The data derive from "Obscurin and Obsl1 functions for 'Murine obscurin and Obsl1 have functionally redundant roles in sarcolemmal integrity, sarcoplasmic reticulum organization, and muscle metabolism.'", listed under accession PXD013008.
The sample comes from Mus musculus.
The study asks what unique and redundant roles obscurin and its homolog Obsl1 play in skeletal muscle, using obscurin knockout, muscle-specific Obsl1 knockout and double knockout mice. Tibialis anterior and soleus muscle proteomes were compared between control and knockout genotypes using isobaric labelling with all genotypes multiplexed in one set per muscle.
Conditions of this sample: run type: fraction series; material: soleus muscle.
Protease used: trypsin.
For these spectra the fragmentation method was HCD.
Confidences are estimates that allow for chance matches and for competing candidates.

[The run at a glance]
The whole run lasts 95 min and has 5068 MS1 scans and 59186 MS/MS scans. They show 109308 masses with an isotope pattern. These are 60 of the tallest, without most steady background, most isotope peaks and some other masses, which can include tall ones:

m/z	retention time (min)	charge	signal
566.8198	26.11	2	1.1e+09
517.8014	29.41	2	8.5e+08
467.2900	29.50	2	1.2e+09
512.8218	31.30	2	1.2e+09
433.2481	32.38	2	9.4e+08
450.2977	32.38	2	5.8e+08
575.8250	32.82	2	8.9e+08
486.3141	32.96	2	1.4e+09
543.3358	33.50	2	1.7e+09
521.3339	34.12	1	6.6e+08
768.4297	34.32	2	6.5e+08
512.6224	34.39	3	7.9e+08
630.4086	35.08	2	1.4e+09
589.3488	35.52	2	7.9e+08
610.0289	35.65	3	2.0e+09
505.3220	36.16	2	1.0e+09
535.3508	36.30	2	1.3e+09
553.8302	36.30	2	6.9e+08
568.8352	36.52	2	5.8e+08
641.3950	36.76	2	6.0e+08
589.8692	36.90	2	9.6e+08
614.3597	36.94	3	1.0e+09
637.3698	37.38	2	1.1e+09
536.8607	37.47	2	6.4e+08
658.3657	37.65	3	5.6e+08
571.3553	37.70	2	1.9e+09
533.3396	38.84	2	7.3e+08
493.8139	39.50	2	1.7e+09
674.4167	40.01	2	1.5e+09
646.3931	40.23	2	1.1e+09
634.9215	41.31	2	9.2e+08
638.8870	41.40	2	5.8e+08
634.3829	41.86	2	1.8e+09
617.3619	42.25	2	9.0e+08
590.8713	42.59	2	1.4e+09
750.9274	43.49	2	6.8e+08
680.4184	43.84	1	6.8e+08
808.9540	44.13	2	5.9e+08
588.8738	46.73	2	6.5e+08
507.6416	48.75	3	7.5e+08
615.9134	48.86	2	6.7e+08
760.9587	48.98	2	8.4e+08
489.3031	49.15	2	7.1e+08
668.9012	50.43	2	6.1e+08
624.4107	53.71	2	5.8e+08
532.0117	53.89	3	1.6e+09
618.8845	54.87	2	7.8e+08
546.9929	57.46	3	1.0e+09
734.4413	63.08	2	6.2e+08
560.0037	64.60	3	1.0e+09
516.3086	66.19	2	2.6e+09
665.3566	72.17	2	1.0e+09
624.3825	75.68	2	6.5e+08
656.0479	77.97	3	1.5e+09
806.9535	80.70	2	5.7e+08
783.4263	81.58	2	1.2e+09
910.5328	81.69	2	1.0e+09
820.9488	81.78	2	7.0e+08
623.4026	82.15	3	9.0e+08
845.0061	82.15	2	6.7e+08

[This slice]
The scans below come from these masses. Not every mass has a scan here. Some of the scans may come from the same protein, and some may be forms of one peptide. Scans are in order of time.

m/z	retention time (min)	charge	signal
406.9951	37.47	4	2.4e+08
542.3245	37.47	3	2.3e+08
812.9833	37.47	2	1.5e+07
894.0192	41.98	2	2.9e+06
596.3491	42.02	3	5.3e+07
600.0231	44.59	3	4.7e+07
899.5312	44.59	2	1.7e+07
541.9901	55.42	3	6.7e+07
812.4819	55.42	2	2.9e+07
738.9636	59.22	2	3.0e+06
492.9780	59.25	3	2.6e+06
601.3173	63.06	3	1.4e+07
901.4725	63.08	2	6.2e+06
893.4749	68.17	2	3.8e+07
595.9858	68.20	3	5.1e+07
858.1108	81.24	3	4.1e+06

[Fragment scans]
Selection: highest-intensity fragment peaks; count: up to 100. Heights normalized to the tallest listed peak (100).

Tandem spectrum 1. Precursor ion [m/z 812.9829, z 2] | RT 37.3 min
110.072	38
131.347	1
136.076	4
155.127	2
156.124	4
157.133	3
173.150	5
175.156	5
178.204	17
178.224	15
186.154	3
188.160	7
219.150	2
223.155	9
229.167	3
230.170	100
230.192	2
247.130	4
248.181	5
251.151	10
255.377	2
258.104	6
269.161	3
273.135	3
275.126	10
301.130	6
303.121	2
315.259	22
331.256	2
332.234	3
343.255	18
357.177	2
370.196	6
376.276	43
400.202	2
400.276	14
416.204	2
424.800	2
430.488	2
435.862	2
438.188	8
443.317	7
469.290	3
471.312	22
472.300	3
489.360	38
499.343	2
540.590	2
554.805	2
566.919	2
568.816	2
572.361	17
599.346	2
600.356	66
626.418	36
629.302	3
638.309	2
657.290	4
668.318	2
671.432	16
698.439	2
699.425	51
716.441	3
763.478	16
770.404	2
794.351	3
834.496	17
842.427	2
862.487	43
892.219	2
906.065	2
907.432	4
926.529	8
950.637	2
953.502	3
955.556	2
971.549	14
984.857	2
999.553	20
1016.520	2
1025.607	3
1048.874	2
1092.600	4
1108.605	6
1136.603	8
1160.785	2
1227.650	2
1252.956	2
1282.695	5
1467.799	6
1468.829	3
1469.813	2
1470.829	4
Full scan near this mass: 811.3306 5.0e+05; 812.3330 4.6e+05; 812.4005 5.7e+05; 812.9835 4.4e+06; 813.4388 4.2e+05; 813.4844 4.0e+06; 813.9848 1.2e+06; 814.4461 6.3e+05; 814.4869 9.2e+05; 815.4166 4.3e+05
Suggested sequence: (tmt)-IGAEVYHHLK(tmt)
Assignment confidence: very high, 99%
Other contenders: none
Ions assigned:
  110.072 immonium H
  136.076 immonium Y
  223.155 internal HL-CO
  230.170 intact tag
  247.130 internal HH-CO
  251.151 internal HL
  273.135 internal YH-CO
  275.126 internal HH
  301.130 internal YH
  315.259 a1
  343.255 b1
  357.177 internal GAEV
  376.276 y1
  400.276 b2
  438.188 internal YHH
  443.317 a3
  471.312 b3
  489.360 y2
  572.361 a4
  600.356 b4
  626.418 y3
  671.432 a5
  699.425 b5
  763.478 y4
  834.496 a6
  862.487 b6
  971.549 a7
  999.553 b7
  1025.607 y6
  1108.605 a8
  1136.603 b8

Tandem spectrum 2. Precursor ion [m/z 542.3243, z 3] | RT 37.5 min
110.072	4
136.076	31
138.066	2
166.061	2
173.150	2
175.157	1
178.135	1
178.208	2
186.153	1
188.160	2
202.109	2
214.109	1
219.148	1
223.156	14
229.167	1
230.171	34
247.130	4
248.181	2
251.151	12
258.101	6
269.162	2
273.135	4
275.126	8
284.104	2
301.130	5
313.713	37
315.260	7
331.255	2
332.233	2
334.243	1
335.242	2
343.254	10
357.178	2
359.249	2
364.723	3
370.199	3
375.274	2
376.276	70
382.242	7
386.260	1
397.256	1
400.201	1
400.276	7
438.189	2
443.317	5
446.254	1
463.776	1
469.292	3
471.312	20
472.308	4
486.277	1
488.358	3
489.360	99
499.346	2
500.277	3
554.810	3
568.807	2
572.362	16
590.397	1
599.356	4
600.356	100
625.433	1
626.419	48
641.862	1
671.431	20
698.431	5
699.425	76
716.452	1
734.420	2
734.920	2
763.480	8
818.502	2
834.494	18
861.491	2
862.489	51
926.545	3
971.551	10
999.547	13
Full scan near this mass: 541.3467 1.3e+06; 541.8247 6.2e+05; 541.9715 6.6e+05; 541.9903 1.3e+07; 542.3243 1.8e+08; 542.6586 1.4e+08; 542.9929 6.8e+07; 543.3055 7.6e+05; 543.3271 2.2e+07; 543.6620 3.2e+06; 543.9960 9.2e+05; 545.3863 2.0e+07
The same neutral mass as scan 1, at another charge and at about the same time. Shared peaks include that scan's b4, b5, b6, b7, y1, y2, y3 and y4.
Suggested sequence: (tmt)-IGAEVYHHLK(tmt)
Assignment confidence: very high, 99%
Other contenders: none
Ions assigned:
  110.072 immonium H
  136.076 immonium Y
  223.156 internal HL-CO
  230.171 intact tag
  247.130 internal HH-CO
  251.151 internal HL
  273.135 internal YH-CO
  275.126 internal HH
  301.130 internal YH
  313.713 y3^2
  315.260 a1
  343.254 b1
  357.178 internal GAEV
  359.249 y1-NH3
  376.276 y1
  382.242 y4^2
  400.201 internal VYH
  400.276 b2
  438.189 internal YHH
  443.317 a3
  463.776 y5^2
  471.312 b3
  489.360 y2
  500.277 b7^2
  568.807 b8^2
  572.362 a4
  600.356 b4
  626.419 y3
  641.862 y9^2
  671.431 a5
  699.425 b5
  763.480 y4
  834.494 a6
  862.489 b6
  926.545 y5
  971.551 a7
  999.547 b7

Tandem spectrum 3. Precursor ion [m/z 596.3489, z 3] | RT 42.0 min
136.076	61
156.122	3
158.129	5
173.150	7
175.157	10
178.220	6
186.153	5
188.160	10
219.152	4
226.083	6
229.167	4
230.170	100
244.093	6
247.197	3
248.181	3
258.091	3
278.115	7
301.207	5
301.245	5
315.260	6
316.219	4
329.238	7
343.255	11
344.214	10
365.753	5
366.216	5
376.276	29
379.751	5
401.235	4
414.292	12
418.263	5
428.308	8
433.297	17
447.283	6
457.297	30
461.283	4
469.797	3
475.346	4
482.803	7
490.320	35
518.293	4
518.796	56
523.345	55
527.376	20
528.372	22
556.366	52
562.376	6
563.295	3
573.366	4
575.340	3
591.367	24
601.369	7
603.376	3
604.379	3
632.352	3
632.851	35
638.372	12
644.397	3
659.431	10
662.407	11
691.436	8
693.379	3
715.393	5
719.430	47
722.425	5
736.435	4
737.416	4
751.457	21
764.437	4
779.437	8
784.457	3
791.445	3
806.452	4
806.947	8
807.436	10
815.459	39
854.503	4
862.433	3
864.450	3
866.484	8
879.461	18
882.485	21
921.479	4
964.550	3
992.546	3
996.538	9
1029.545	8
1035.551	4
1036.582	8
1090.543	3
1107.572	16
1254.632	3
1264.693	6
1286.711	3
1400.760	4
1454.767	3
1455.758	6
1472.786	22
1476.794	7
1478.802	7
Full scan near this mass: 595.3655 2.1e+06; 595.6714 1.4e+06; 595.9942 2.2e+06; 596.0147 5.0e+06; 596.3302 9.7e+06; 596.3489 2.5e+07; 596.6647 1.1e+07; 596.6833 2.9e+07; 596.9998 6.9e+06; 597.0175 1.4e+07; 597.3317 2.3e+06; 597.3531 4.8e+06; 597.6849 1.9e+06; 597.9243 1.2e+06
Suggested sequence: (tmt)-NGK(tmt)YDLDFK(tmt)
Assignment confidence: very high, 99%
Other contenders: none
Ions assigned:
  136.076 immonium Y
  230.170 intact tag
  316.219 a1
  344.214 b1
  376.276 y1
  379.751 b3^2
  401.235 b2
  461.283 b4^2
  518.796 b5^2
  523.345 y2
  575.340 b6^2
  632.851 b7^2
  638.372 y3
  693.379 internal GK(tmt)YD
  751.457 y4
  866.484 y5
  1029.545 y6
  1036.582 b5
  1264.693 b7
Apparently also in the isolation window: (tmt)-INVYYNEATGGK(tmt) (3+), giving y2 433.297, b2 457.297, y3 490.320, b3 556.366, y4 591.367, y5 662.407, b4 719.430, y6 791.445, b6 996.538

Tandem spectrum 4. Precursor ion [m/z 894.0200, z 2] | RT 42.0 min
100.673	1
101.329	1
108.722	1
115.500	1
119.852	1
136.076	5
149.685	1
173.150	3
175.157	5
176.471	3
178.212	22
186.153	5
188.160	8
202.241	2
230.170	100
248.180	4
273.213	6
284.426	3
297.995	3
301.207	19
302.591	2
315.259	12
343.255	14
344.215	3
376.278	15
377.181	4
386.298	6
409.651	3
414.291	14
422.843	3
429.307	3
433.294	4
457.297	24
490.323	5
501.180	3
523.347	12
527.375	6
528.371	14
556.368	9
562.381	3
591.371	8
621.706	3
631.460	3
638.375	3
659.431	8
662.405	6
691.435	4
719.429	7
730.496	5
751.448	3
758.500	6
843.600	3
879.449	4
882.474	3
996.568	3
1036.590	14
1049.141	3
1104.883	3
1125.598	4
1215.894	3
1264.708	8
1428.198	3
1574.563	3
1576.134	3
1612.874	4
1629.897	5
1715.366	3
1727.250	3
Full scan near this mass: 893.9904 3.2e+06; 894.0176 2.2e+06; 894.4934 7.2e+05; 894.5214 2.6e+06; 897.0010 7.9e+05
The same neutral mass as scan 3, at another charge and at about the same time. Recurring here: scan 3's b1, b5, b7, y1, y2 and y3.
Suggested sequence: (tmt)-NGK(tmt)YDLDFK(tmt)
Assignment confidence: very high, 99%
Other contenders: none
Ions assigned:
  136.076 immonium Y
  230.170 intact tag
  344.215 b1
  376.278 y1
  523.347 y2
  638.375 y3
  730.496 a3
  758.500 b3
  1036.590 b5
  1264.708 b7
Apparently also in the isolation window: (tmt)-INVYYNEATGGK(tmt) (2+), giving b2 457.297, y3 490.323, b3 556.368, y4 591.371, y5 662.405, b4 719.429

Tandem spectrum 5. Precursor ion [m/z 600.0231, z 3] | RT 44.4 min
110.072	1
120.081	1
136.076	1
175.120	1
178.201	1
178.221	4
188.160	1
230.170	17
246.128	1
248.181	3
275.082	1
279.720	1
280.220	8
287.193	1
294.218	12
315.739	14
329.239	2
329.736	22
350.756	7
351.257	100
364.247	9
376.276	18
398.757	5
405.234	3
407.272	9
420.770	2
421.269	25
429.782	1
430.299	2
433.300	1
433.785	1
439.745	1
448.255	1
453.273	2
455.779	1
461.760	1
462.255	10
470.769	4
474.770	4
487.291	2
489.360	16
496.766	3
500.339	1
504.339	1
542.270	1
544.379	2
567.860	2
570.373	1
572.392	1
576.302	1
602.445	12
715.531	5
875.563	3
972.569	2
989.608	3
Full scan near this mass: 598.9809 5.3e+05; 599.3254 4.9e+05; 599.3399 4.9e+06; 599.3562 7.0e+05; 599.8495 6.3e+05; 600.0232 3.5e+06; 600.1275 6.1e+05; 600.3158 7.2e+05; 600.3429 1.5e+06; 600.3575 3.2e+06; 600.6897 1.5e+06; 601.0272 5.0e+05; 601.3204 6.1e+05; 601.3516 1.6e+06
Suggested sequence: (tmt)-K(tmt)AC(triox)NC(cam)LLLK(tmt)
Assignment confidence: high, 90%
Other contenders: none
Ions assigned:
  230.170 intact tag
  294.218 b1^2
  329.736 b2^2
  376.276 y1
  405.234 b3^2
  462.255 b4^2
  489.360 y2
  542.270 b5^2
  602.445 y3
  715.531 y4
  875.563 y5
  972.569 y6-NH3
  989.608 y6

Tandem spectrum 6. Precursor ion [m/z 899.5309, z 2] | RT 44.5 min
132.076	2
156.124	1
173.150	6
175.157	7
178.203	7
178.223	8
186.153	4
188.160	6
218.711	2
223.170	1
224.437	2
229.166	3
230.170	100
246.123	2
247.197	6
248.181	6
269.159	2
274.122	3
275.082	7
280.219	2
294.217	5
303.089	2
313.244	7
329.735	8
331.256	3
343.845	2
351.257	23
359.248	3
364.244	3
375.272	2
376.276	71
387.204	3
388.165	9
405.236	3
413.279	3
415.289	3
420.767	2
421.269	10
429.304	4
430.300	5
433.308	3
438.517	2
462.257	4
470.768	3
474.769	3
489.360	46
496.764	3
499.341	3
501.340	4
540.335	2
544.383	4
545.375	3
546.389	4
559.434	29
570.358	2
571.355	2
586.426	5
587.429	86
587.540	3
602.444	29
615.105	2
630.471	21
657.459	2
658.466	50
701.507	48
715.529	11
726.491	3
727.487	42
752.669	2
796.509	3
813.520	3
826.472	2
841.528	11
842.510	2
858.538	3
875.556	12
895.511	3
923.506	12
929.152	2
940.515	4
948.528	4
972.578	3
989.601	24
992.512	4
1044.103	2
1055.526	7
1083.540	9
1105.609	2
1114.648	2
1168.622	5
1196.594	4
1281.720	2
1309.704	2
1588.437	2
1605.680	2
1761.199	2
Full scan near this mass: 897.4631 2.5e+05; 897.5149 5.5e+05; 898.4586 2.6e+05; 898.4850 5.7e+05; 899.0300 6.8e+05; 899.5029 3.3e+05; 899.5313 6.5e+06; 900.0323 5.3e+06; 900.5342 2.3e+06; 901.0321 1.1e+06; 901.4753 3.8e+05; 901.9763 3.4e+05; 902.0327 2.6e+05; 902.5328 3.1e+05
The same neutral mass as scan 5, in a different charge state and at about the same time. Shared peaks include scan 5's b4^2, y1, y2, y3, y4, y5 and y6.
Suggested sequence: (tmt)-K(tmt)AC(triox)NC(cam)LLLK(tmt)
Assignment confidence: high, 90%
Other contenders: none
Ions assigned:
  230.170 intact tag
  274.122 internal C(cam)L
  275.082 internal NC(cam)
  359.248 y1-NH3
  376.276 y1
  387.204 internal C(cam)LL
  388.165 internal NC(cam)L
  462.257 b4^2
  489.360 y2
  559.434 a1
  587.429 b1
  602.444 y3
  630.471 a2
  658.466 b2
  715.529 y4
  858.538 y5-NH3
  875.556 y5
  895.511 a4
  923.506 b4
  972.578 y6-NH3
  989.601 y6
  1083.540 b5
  1309.704 b7

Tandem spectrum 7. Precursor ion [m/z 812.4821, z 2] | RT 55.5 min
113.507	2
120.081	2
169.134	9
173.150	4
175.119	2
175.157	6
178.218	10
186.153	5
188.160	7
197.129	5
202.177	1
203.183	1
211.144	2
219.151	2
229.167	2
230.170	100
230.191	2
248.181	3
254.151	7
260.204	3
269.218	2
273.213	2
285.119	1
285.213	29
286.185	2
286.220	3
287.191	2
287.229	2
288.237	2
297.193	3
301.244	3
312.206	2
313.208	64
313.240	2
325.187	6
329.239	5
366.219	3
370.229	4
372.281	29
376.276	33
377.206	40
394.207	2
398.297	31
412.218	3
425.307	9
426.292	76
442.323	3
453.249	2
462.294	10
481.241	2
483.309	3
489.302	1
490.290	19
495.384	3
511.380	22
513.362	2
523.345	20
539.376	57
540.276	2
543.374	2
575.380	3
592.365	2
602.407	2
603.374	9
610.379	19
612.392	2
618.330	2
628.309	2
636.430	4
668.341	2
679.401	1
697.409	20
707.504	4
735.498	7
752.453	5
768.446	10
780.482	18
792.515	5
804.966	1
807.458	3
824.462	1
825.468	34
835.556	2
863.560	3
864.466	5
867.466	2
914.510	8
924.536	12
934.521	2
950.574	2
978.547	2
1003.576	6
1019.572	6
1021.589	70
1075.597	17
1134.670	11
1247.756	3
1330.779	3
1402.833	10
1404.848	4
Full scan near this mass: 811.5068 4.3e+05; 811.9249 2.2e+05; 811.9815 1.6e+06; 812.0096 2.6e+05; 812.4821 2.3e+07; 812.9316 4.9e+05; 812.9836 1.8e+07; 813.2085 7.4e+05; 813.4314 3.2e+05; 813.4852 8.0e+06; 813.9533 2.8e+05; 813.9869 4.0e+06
Suggested sequence: (tmt)-M(ox)ILPVGASSFK(tmt)
Assignment confidence: very high, 99%
Other contenders: none
Ions assigned:
  120.081 immonium F
  230.170 intact tag
  254.151 internal PVG
  325.187 internal PVGA
  376.276 y1
  377.206 b1
  412.218 internal PVGAS
  426.292 b2-CH4SO
  462.294 a2
  490.290 b2
  523.345 y2
  539.376 b3-CH4SO
  575.380 a3
  592.365 y3-H2O
  603.374 b3
  610.379 y3
  636.430 b4-CH4SO
  679.401 y4-H2O
  697.409 y4
  735.498 b5-CH4SO
  768.446 y5
  780.482 prec-CH4SO^2
  792.515 b6-CH4SO
  807.458 y6-H2O
  825.468 y6
  863.560 b7-CH4SO
  924.536 y7
  1003.576 y8-H2O
  1021.589 y8
  1134.670 y9
  1247.756 y10

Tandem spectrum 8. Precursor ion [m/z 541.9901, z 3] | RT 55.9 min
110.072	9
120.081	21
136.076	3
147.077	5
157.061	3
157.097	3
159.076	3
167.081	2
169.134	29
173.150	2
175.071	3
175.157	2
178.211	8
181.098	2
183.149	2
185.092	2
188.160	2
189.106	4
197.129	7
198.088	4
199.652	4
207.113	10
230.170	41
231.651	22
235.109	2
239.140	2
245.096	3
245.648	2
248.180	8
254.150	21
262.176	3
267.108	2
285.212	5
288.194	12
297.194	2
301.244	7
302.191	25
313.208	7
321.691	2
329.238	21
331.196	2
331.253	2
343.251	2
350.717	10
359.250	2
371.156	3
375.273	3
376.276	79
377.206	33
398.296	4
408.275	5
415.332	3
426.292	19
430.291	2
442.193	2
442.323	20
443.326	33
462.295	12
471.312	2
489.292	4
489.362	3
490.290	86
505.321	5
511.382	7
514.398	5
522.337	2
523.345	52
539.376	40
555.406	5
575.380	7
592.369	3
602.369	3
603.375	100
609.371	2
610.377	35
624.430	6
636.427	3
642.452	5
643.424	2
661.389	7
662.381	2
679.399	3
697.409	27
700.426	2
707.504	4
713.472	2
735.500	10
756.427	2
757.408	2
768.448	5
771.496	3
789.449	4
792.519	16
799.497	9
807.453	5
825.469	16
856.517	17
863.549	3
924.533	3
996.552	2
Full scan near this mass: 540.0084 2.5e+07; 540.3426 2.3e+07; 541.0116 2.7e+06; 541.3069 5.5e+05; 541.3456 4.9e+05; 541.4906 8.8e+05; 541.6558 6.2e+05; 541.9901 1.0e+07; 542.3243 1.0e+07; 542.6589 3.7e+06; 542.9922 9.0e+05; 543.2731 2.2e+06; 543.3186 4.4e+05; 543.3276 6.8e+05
The same neutral mass as scan 7, at another charge and at about the same time. Shared peaks include that scan's b3, y1, y2, y3, y4, y5, y6 and y7.
Suggested sequence: (tmt)-M(ox)ILPVGASSFK(tmt)
Assignment confidence: very high, 99%
Other contenders: none
Ions assigned:
  120.081 immonium F
  147.077 internal SS-CO
  157.061 internal SS-H2O
  157.097 internal VG
  159.076 internal AS
  169.134 internal PV-CO
  175.071 internal SS
  197.129 internal PV
  207.113 internal SF-CO
  230.170 intact tag
  235.109 internal SF
  254.150 internal PVG
  262.176 y2^2
  359.250 y1-NH3
  376.276 y1
  377.206 b1
  426.292 b2-CH4SO
  462.295 a2
  490.290 b2
  523.345 y2
  539.376 b3-CH4SO
  575.380 a3
  592.369 y3-H2O
  603.375 b3
  610.377 y3
  636.427 b4-CH4SO
  679.399 y4-H2O
  697.409 y4
  700.426 b4
  735.500 b5-CH4SO
  768.448 y5
  771.496 a5
  792.519 b6-CH4SO
  799.497 b5
  807.453 y6-H2O
  825.469 y6
  856.517 b6
  924.533 y7

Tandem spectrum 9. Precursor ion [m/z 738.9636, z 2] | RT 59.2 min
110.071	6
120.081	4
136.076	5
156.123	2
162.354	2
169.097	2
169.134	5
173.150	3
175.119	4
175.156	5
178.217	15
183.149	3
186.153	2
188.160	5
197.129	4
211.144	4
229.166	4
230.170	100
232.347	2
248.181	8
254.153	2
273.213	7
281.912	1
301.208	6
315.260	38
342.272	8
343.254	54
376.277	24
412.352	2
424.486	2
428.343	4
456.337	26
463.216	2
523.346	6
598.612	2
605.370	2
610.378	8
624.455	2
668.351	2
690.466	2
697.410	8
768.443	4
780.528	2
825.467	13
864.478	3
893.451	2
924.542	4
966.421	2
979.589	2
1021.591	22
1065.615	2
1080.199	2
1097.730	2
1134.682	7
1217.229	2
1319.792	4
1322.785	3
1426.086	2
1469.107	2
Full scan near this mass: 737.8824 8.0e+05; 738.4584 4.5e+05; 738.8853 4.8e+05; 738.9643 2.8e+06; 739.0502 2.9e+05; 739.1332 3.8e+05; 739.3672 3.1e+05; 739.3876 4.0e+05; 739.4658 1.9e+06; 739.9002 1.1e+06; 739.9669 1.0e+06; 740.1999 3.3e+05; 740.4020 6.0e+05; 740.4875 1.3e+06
Relative to scan 8, this peptide measures about 147.04 Da lighter. Shared peaks include that scan's y1, y2, y3, y4, y5, y6 and y7. Moved by the same mass: scan 8's b2 to 343.254 (b1 here), b3 to 456.337 (b2 here).
Suggested sequence: (tmt)-ILPVGASSFK(tmt)
Assignment confidence: very high, 99%
Other contenders: none
Ions assigned:
  120.081 immonium F
  169.134 internal PV-CO
  183.149 internal LP-CO
  197.129 internal PV
  211.144 internal LP
  230.170 intact tag
  254.153 internal PVG
  315.260 a1
  343.254 b1
  376.277 y1
  428.343 a2
  456.337 b2
  523.346 y2
  610.378 y3
  697.410 y4
  768.443 y5
  780.528 b6
  825.467 y6
  924.542 y7
  1021.591 y8
  1134.682 y9

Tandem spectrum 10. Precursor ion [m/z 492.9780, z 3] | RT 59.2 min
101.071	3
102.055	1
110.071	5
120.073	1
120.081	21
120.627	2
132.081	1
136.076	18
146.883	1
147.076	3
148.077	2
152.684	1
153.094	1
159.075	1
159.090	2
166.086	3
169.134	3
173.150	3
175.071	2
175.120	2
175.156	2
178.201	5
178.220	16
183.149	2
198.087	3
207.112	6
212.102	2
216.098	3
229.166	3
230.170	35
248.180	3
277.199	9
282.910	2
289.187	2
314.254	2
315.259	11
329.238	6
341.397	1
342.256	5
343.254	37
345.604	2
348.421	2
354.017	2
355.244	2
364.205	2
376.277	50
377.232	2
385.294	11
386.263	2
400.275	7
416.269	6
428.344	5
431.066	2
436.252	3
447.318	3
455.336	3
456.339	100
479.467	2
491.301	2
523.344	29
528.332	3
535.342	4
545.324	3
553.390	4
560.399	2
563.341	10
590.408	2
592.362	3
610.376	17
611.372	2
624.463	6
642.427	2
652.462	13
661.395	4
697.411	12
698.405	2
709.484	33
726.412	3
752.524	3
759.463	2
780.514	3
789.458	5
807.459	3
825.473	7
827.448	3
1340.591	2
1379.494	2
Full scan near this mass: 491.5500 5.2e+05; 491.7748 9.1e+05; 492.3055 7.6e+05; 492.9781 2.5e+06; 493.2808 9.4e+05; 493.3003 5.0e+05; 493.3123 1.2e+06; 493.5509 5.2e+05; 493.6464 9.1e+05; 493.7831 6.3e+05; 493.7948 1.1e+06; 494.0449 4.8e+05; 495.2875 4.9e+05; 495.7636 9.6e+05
Same neutral mass as scan 9, in a different charge state and at about the same time. Recurring here: that scan's b1, b2, b6, y1, y2, y3, y4 and y6.
Suggested sequence: (tmt)-ILPVGASSFK(tmt)
Assignment confidence: very high, 99%
Other contenders: none
Ions assigned:
  120.081 immonium F
  147.076 internal SS-CO
  159.075 internal AS
  175.071 internal SS
  198.087 internal GAS-H2O
  216.098 internal GAS
  230.170 intact tag
  315.259 a1
  343.254 b1
  376.277 y1
  428.344 a2
  456.339 b2
  523.344 y2
  553.390 b3
  592.362 y3-H2O
  610.376 y3
  624.463 a4
  652.462 b4
  697.411 y4
  709.484 b5
  752.524 a6
  780.514 b6
  807.459 y6-H2O
  825.473 y6

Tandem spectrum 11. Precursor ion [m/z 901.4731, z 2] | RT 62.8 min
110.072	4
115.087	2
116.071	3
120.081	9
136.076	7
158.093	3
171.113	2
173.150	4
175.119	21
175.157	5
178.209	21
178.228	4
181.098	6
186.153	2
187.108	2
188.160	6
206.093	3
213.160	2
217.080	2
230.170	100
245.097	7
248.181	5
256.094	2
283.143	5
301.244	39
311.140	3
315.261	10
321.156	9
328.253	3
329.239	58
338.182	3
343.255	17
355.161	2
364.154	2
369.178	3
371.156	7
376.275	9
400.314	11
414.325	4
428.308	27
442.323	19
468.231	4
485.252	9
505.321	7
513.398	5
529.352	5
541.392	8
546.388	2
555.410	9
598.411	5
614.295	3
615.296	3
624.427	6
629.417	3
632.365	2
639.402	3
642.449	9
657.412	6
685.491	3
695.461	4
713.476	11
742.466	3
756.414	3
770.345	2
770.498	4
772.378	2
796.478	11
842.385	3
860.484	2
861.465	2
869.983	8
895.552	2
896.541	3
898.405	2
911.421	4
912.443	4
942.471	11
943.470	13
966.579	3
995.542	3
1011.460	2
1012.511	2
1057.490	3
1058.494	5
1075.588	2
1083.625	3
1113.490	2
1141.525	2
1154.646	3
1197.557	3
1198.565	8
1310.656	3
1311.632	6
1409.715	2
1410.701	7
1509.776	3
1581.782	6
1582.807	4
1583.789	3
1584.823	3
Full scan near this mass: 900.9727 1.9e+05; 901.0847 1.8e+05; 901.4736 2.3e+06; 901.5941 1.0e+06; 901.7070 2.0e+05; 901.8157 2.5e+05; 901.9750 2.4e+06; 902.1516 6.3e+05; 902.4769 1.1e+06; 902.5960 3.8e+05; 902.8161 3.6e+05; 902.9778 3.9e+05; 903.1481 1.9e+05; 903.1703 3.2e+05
Suggested sequence: (tmt)-VVIGM(ox)DVAASEFYR
Assignment confidence: very high, 99%
Other contenders: none
Ions assigned:
  120.081 immonium F
  136.076 immonium Y
  158.093 y1-NH3
  175.119 y1
  230.170 intact tag
  301.244 a1
  321.156 y2-NH3
  329.239 b1
  338.182 y2
  364.154 internal SEF
  400.314 a2
  428.308 b2
  468.231 y3-NH3
  485.252 y3
  513.398 a3
  541.392 b3
  598.411 b4
  614.295 y4
  796.478 b6-CH4SO
  860.484 b6
  895.552 b7-CH4SO
  942.471 y8
  943.470 y8+i
  966.579 b8-CH4SO
  1057.490 y9
  1197.557 y11-CH4SO
  1409.715 y13-CH4SO

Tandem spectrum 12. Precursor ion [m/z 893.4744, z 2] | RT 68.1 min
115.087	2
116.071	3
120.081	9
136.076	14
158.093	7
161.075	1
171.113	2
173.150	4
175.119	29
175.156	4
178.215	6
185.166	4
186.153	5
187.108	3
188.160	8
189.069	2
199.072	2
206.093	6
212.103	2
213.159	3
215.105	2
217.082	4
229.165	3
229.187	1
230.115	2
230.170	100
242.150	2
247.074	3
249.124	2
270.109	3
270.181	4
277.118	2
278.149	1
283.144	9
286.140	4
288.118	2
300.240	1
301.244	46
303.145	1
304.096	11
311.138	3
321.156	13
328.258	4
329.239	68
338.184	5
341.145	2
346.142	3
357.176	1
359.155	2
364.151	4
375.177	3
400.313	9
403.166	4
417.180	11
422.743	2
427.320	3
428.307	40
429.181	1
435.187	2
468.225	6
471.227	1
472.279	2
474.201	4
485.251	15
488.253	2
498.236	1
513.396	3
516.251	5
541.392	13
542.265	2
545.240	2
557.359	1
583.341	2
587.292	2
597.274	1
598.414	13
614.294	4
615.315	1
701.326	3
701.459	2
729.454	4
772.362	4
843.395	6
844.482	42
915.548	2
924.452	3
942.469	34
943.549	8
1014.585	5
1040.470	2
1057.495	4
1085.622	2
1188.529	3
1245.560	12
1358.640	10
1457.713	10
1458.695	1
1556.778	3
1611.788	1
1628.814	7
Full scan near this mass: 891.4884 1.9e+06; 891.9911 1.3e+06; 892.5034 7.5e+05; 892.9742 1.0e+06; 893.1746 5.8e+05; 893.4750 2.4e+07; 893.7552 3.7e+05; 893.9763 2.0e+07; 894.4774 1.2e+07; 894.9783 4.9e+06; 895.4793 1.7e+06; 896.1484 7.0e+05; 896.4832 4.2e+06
Relative to scan 11, this peptide measures about 16.00 Da lighter. The peaks in common include that scan's b3, b4, y1, y2, y3, y4, y8 and y9. Shifted by that mass: scan 11's b6 to 844.482.
Suggested sequence: (tmt)-VVIGMDVAASEFYR
Assignment confidence: very high, 99%
Other contenders: none
Ions assigned:
  120.081 immonium F
  136.076 immonium Y
  158.093 y1-NH3
  161.075 internal GM-CO
  171.113 internal IG
  175.119 y1
  185.166 internal VI-CO
  187.108 internal DV-CO
  189.069 internal GM
  199.072 internal SE-H2O
  212.103 internal AAS-H2O
  213.159 internal VI
  215.105 internal DV
  217.082 internal SE
  230.115 internal AAS
  230.170 intact tag
  242.150 internal VAA
  247.074 internal MD
  249.124 internal EF-CO
  270.109 internal ASE-H2O
  270.181 internal VIG
  277.118 internal EF
  283.144 internal FY-CO
  286.140 internal DVA
  288.118 internal ASE
  301.244 a1
  304.096 internal GMD
  311.138 internal FY
  321.156 y2-NH3
  329.239 b1
  338.184 y2
  346.142 internal MDV
  357.176 internal DVAA
  359.155 internal AASE
  364.151 internal SEF
  400.313 a2
  403.166 internal GMDV
  417.180 internal IGMD
  428.307 b2
  435.187 internal ASEF
  468.225 y3-NH3
  485.251 y3
  513.396 a3
  541.392 b3
  598.414 b4
  614.294 y4
  701.326 y5
  701.459 a5
  729.454 b5
  772.362 y6
  843.395 y7
  844.482 b6
  915.548 a7
  924.452 y8-H2O
  942.469 y8
  943.549 b7
  1014.585 b8
  1040.470 y9-NH3
  1057.495 y9
  1085.622 b9
  1188.529 y10
  1245.560 y11
  1358.640 y12
  1457.713 y13

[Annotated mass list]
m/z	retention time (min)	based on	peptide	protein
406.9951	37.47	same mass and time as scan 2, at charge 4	(tmt)-IGAEVYHHLK(tmt)	Eno3
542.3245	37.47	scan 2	(tmt)-IGAEVYHHLK(tmt)	Eno3
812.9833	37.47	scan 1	(tmt)-IGAEVYHHLK(tmt)	Eno3
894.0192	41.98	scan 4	(tmt)-NGK(tmt)YDLDFK(tmt)	Eno3
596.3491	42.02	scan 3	(tmt)-NGK(tmt)YDLDFK(tmt)	Eno3
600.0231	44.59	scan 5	(tmt)-K(tmt)AC(triox)NC(cam)LLLK(tmt)	Eno3 (or a close relative)
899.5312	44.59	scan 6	(tmt)-K(tmt)AC(triox)NC(cam)LLLK(tmt)	Eno3 (or a close relative)
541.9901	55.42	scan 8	(tmt)-M(ox)ILPVGASSFK(tmt)	Eno3
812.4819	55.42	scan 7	(tmt)-M(ox)ILPVGASSFK(tmt)	Eno3
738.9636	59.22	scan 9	(tmt)-ILPVGASSFK(tmt)	Eno3
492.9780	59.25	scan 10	(tmt)-ILPVGASSFK(tmt)	Eno3
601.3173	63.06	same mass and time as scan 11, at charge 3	(tmt)-VVIGM(ox)DVAASEFYR	Eno3 (or a close relative)
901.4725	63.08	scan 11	(tmt)-VVIGM(ox)DVAASEFYR	Eno3 (or a close relative)
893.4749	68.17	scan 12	(tmt)-VVIGMDVAASEFYR	Eno3 (or a close relative)
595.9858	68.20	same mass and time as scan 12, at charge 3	(tmt)-VVIGMDVAASEFYR	Eno3 (or a close relative)
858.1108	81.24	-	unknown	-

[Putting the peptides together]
- Scans 1, 2, 3, 4, 5, 6, 7, 8, 9, 10, 11 and 12: 6 peptides of Beta-enolase (Eno3, P21550). These scans cover residues 169-179, 184-193, 240-262 and 335-343 of its 434 residues. 2 of the peptides could also come from a close relative.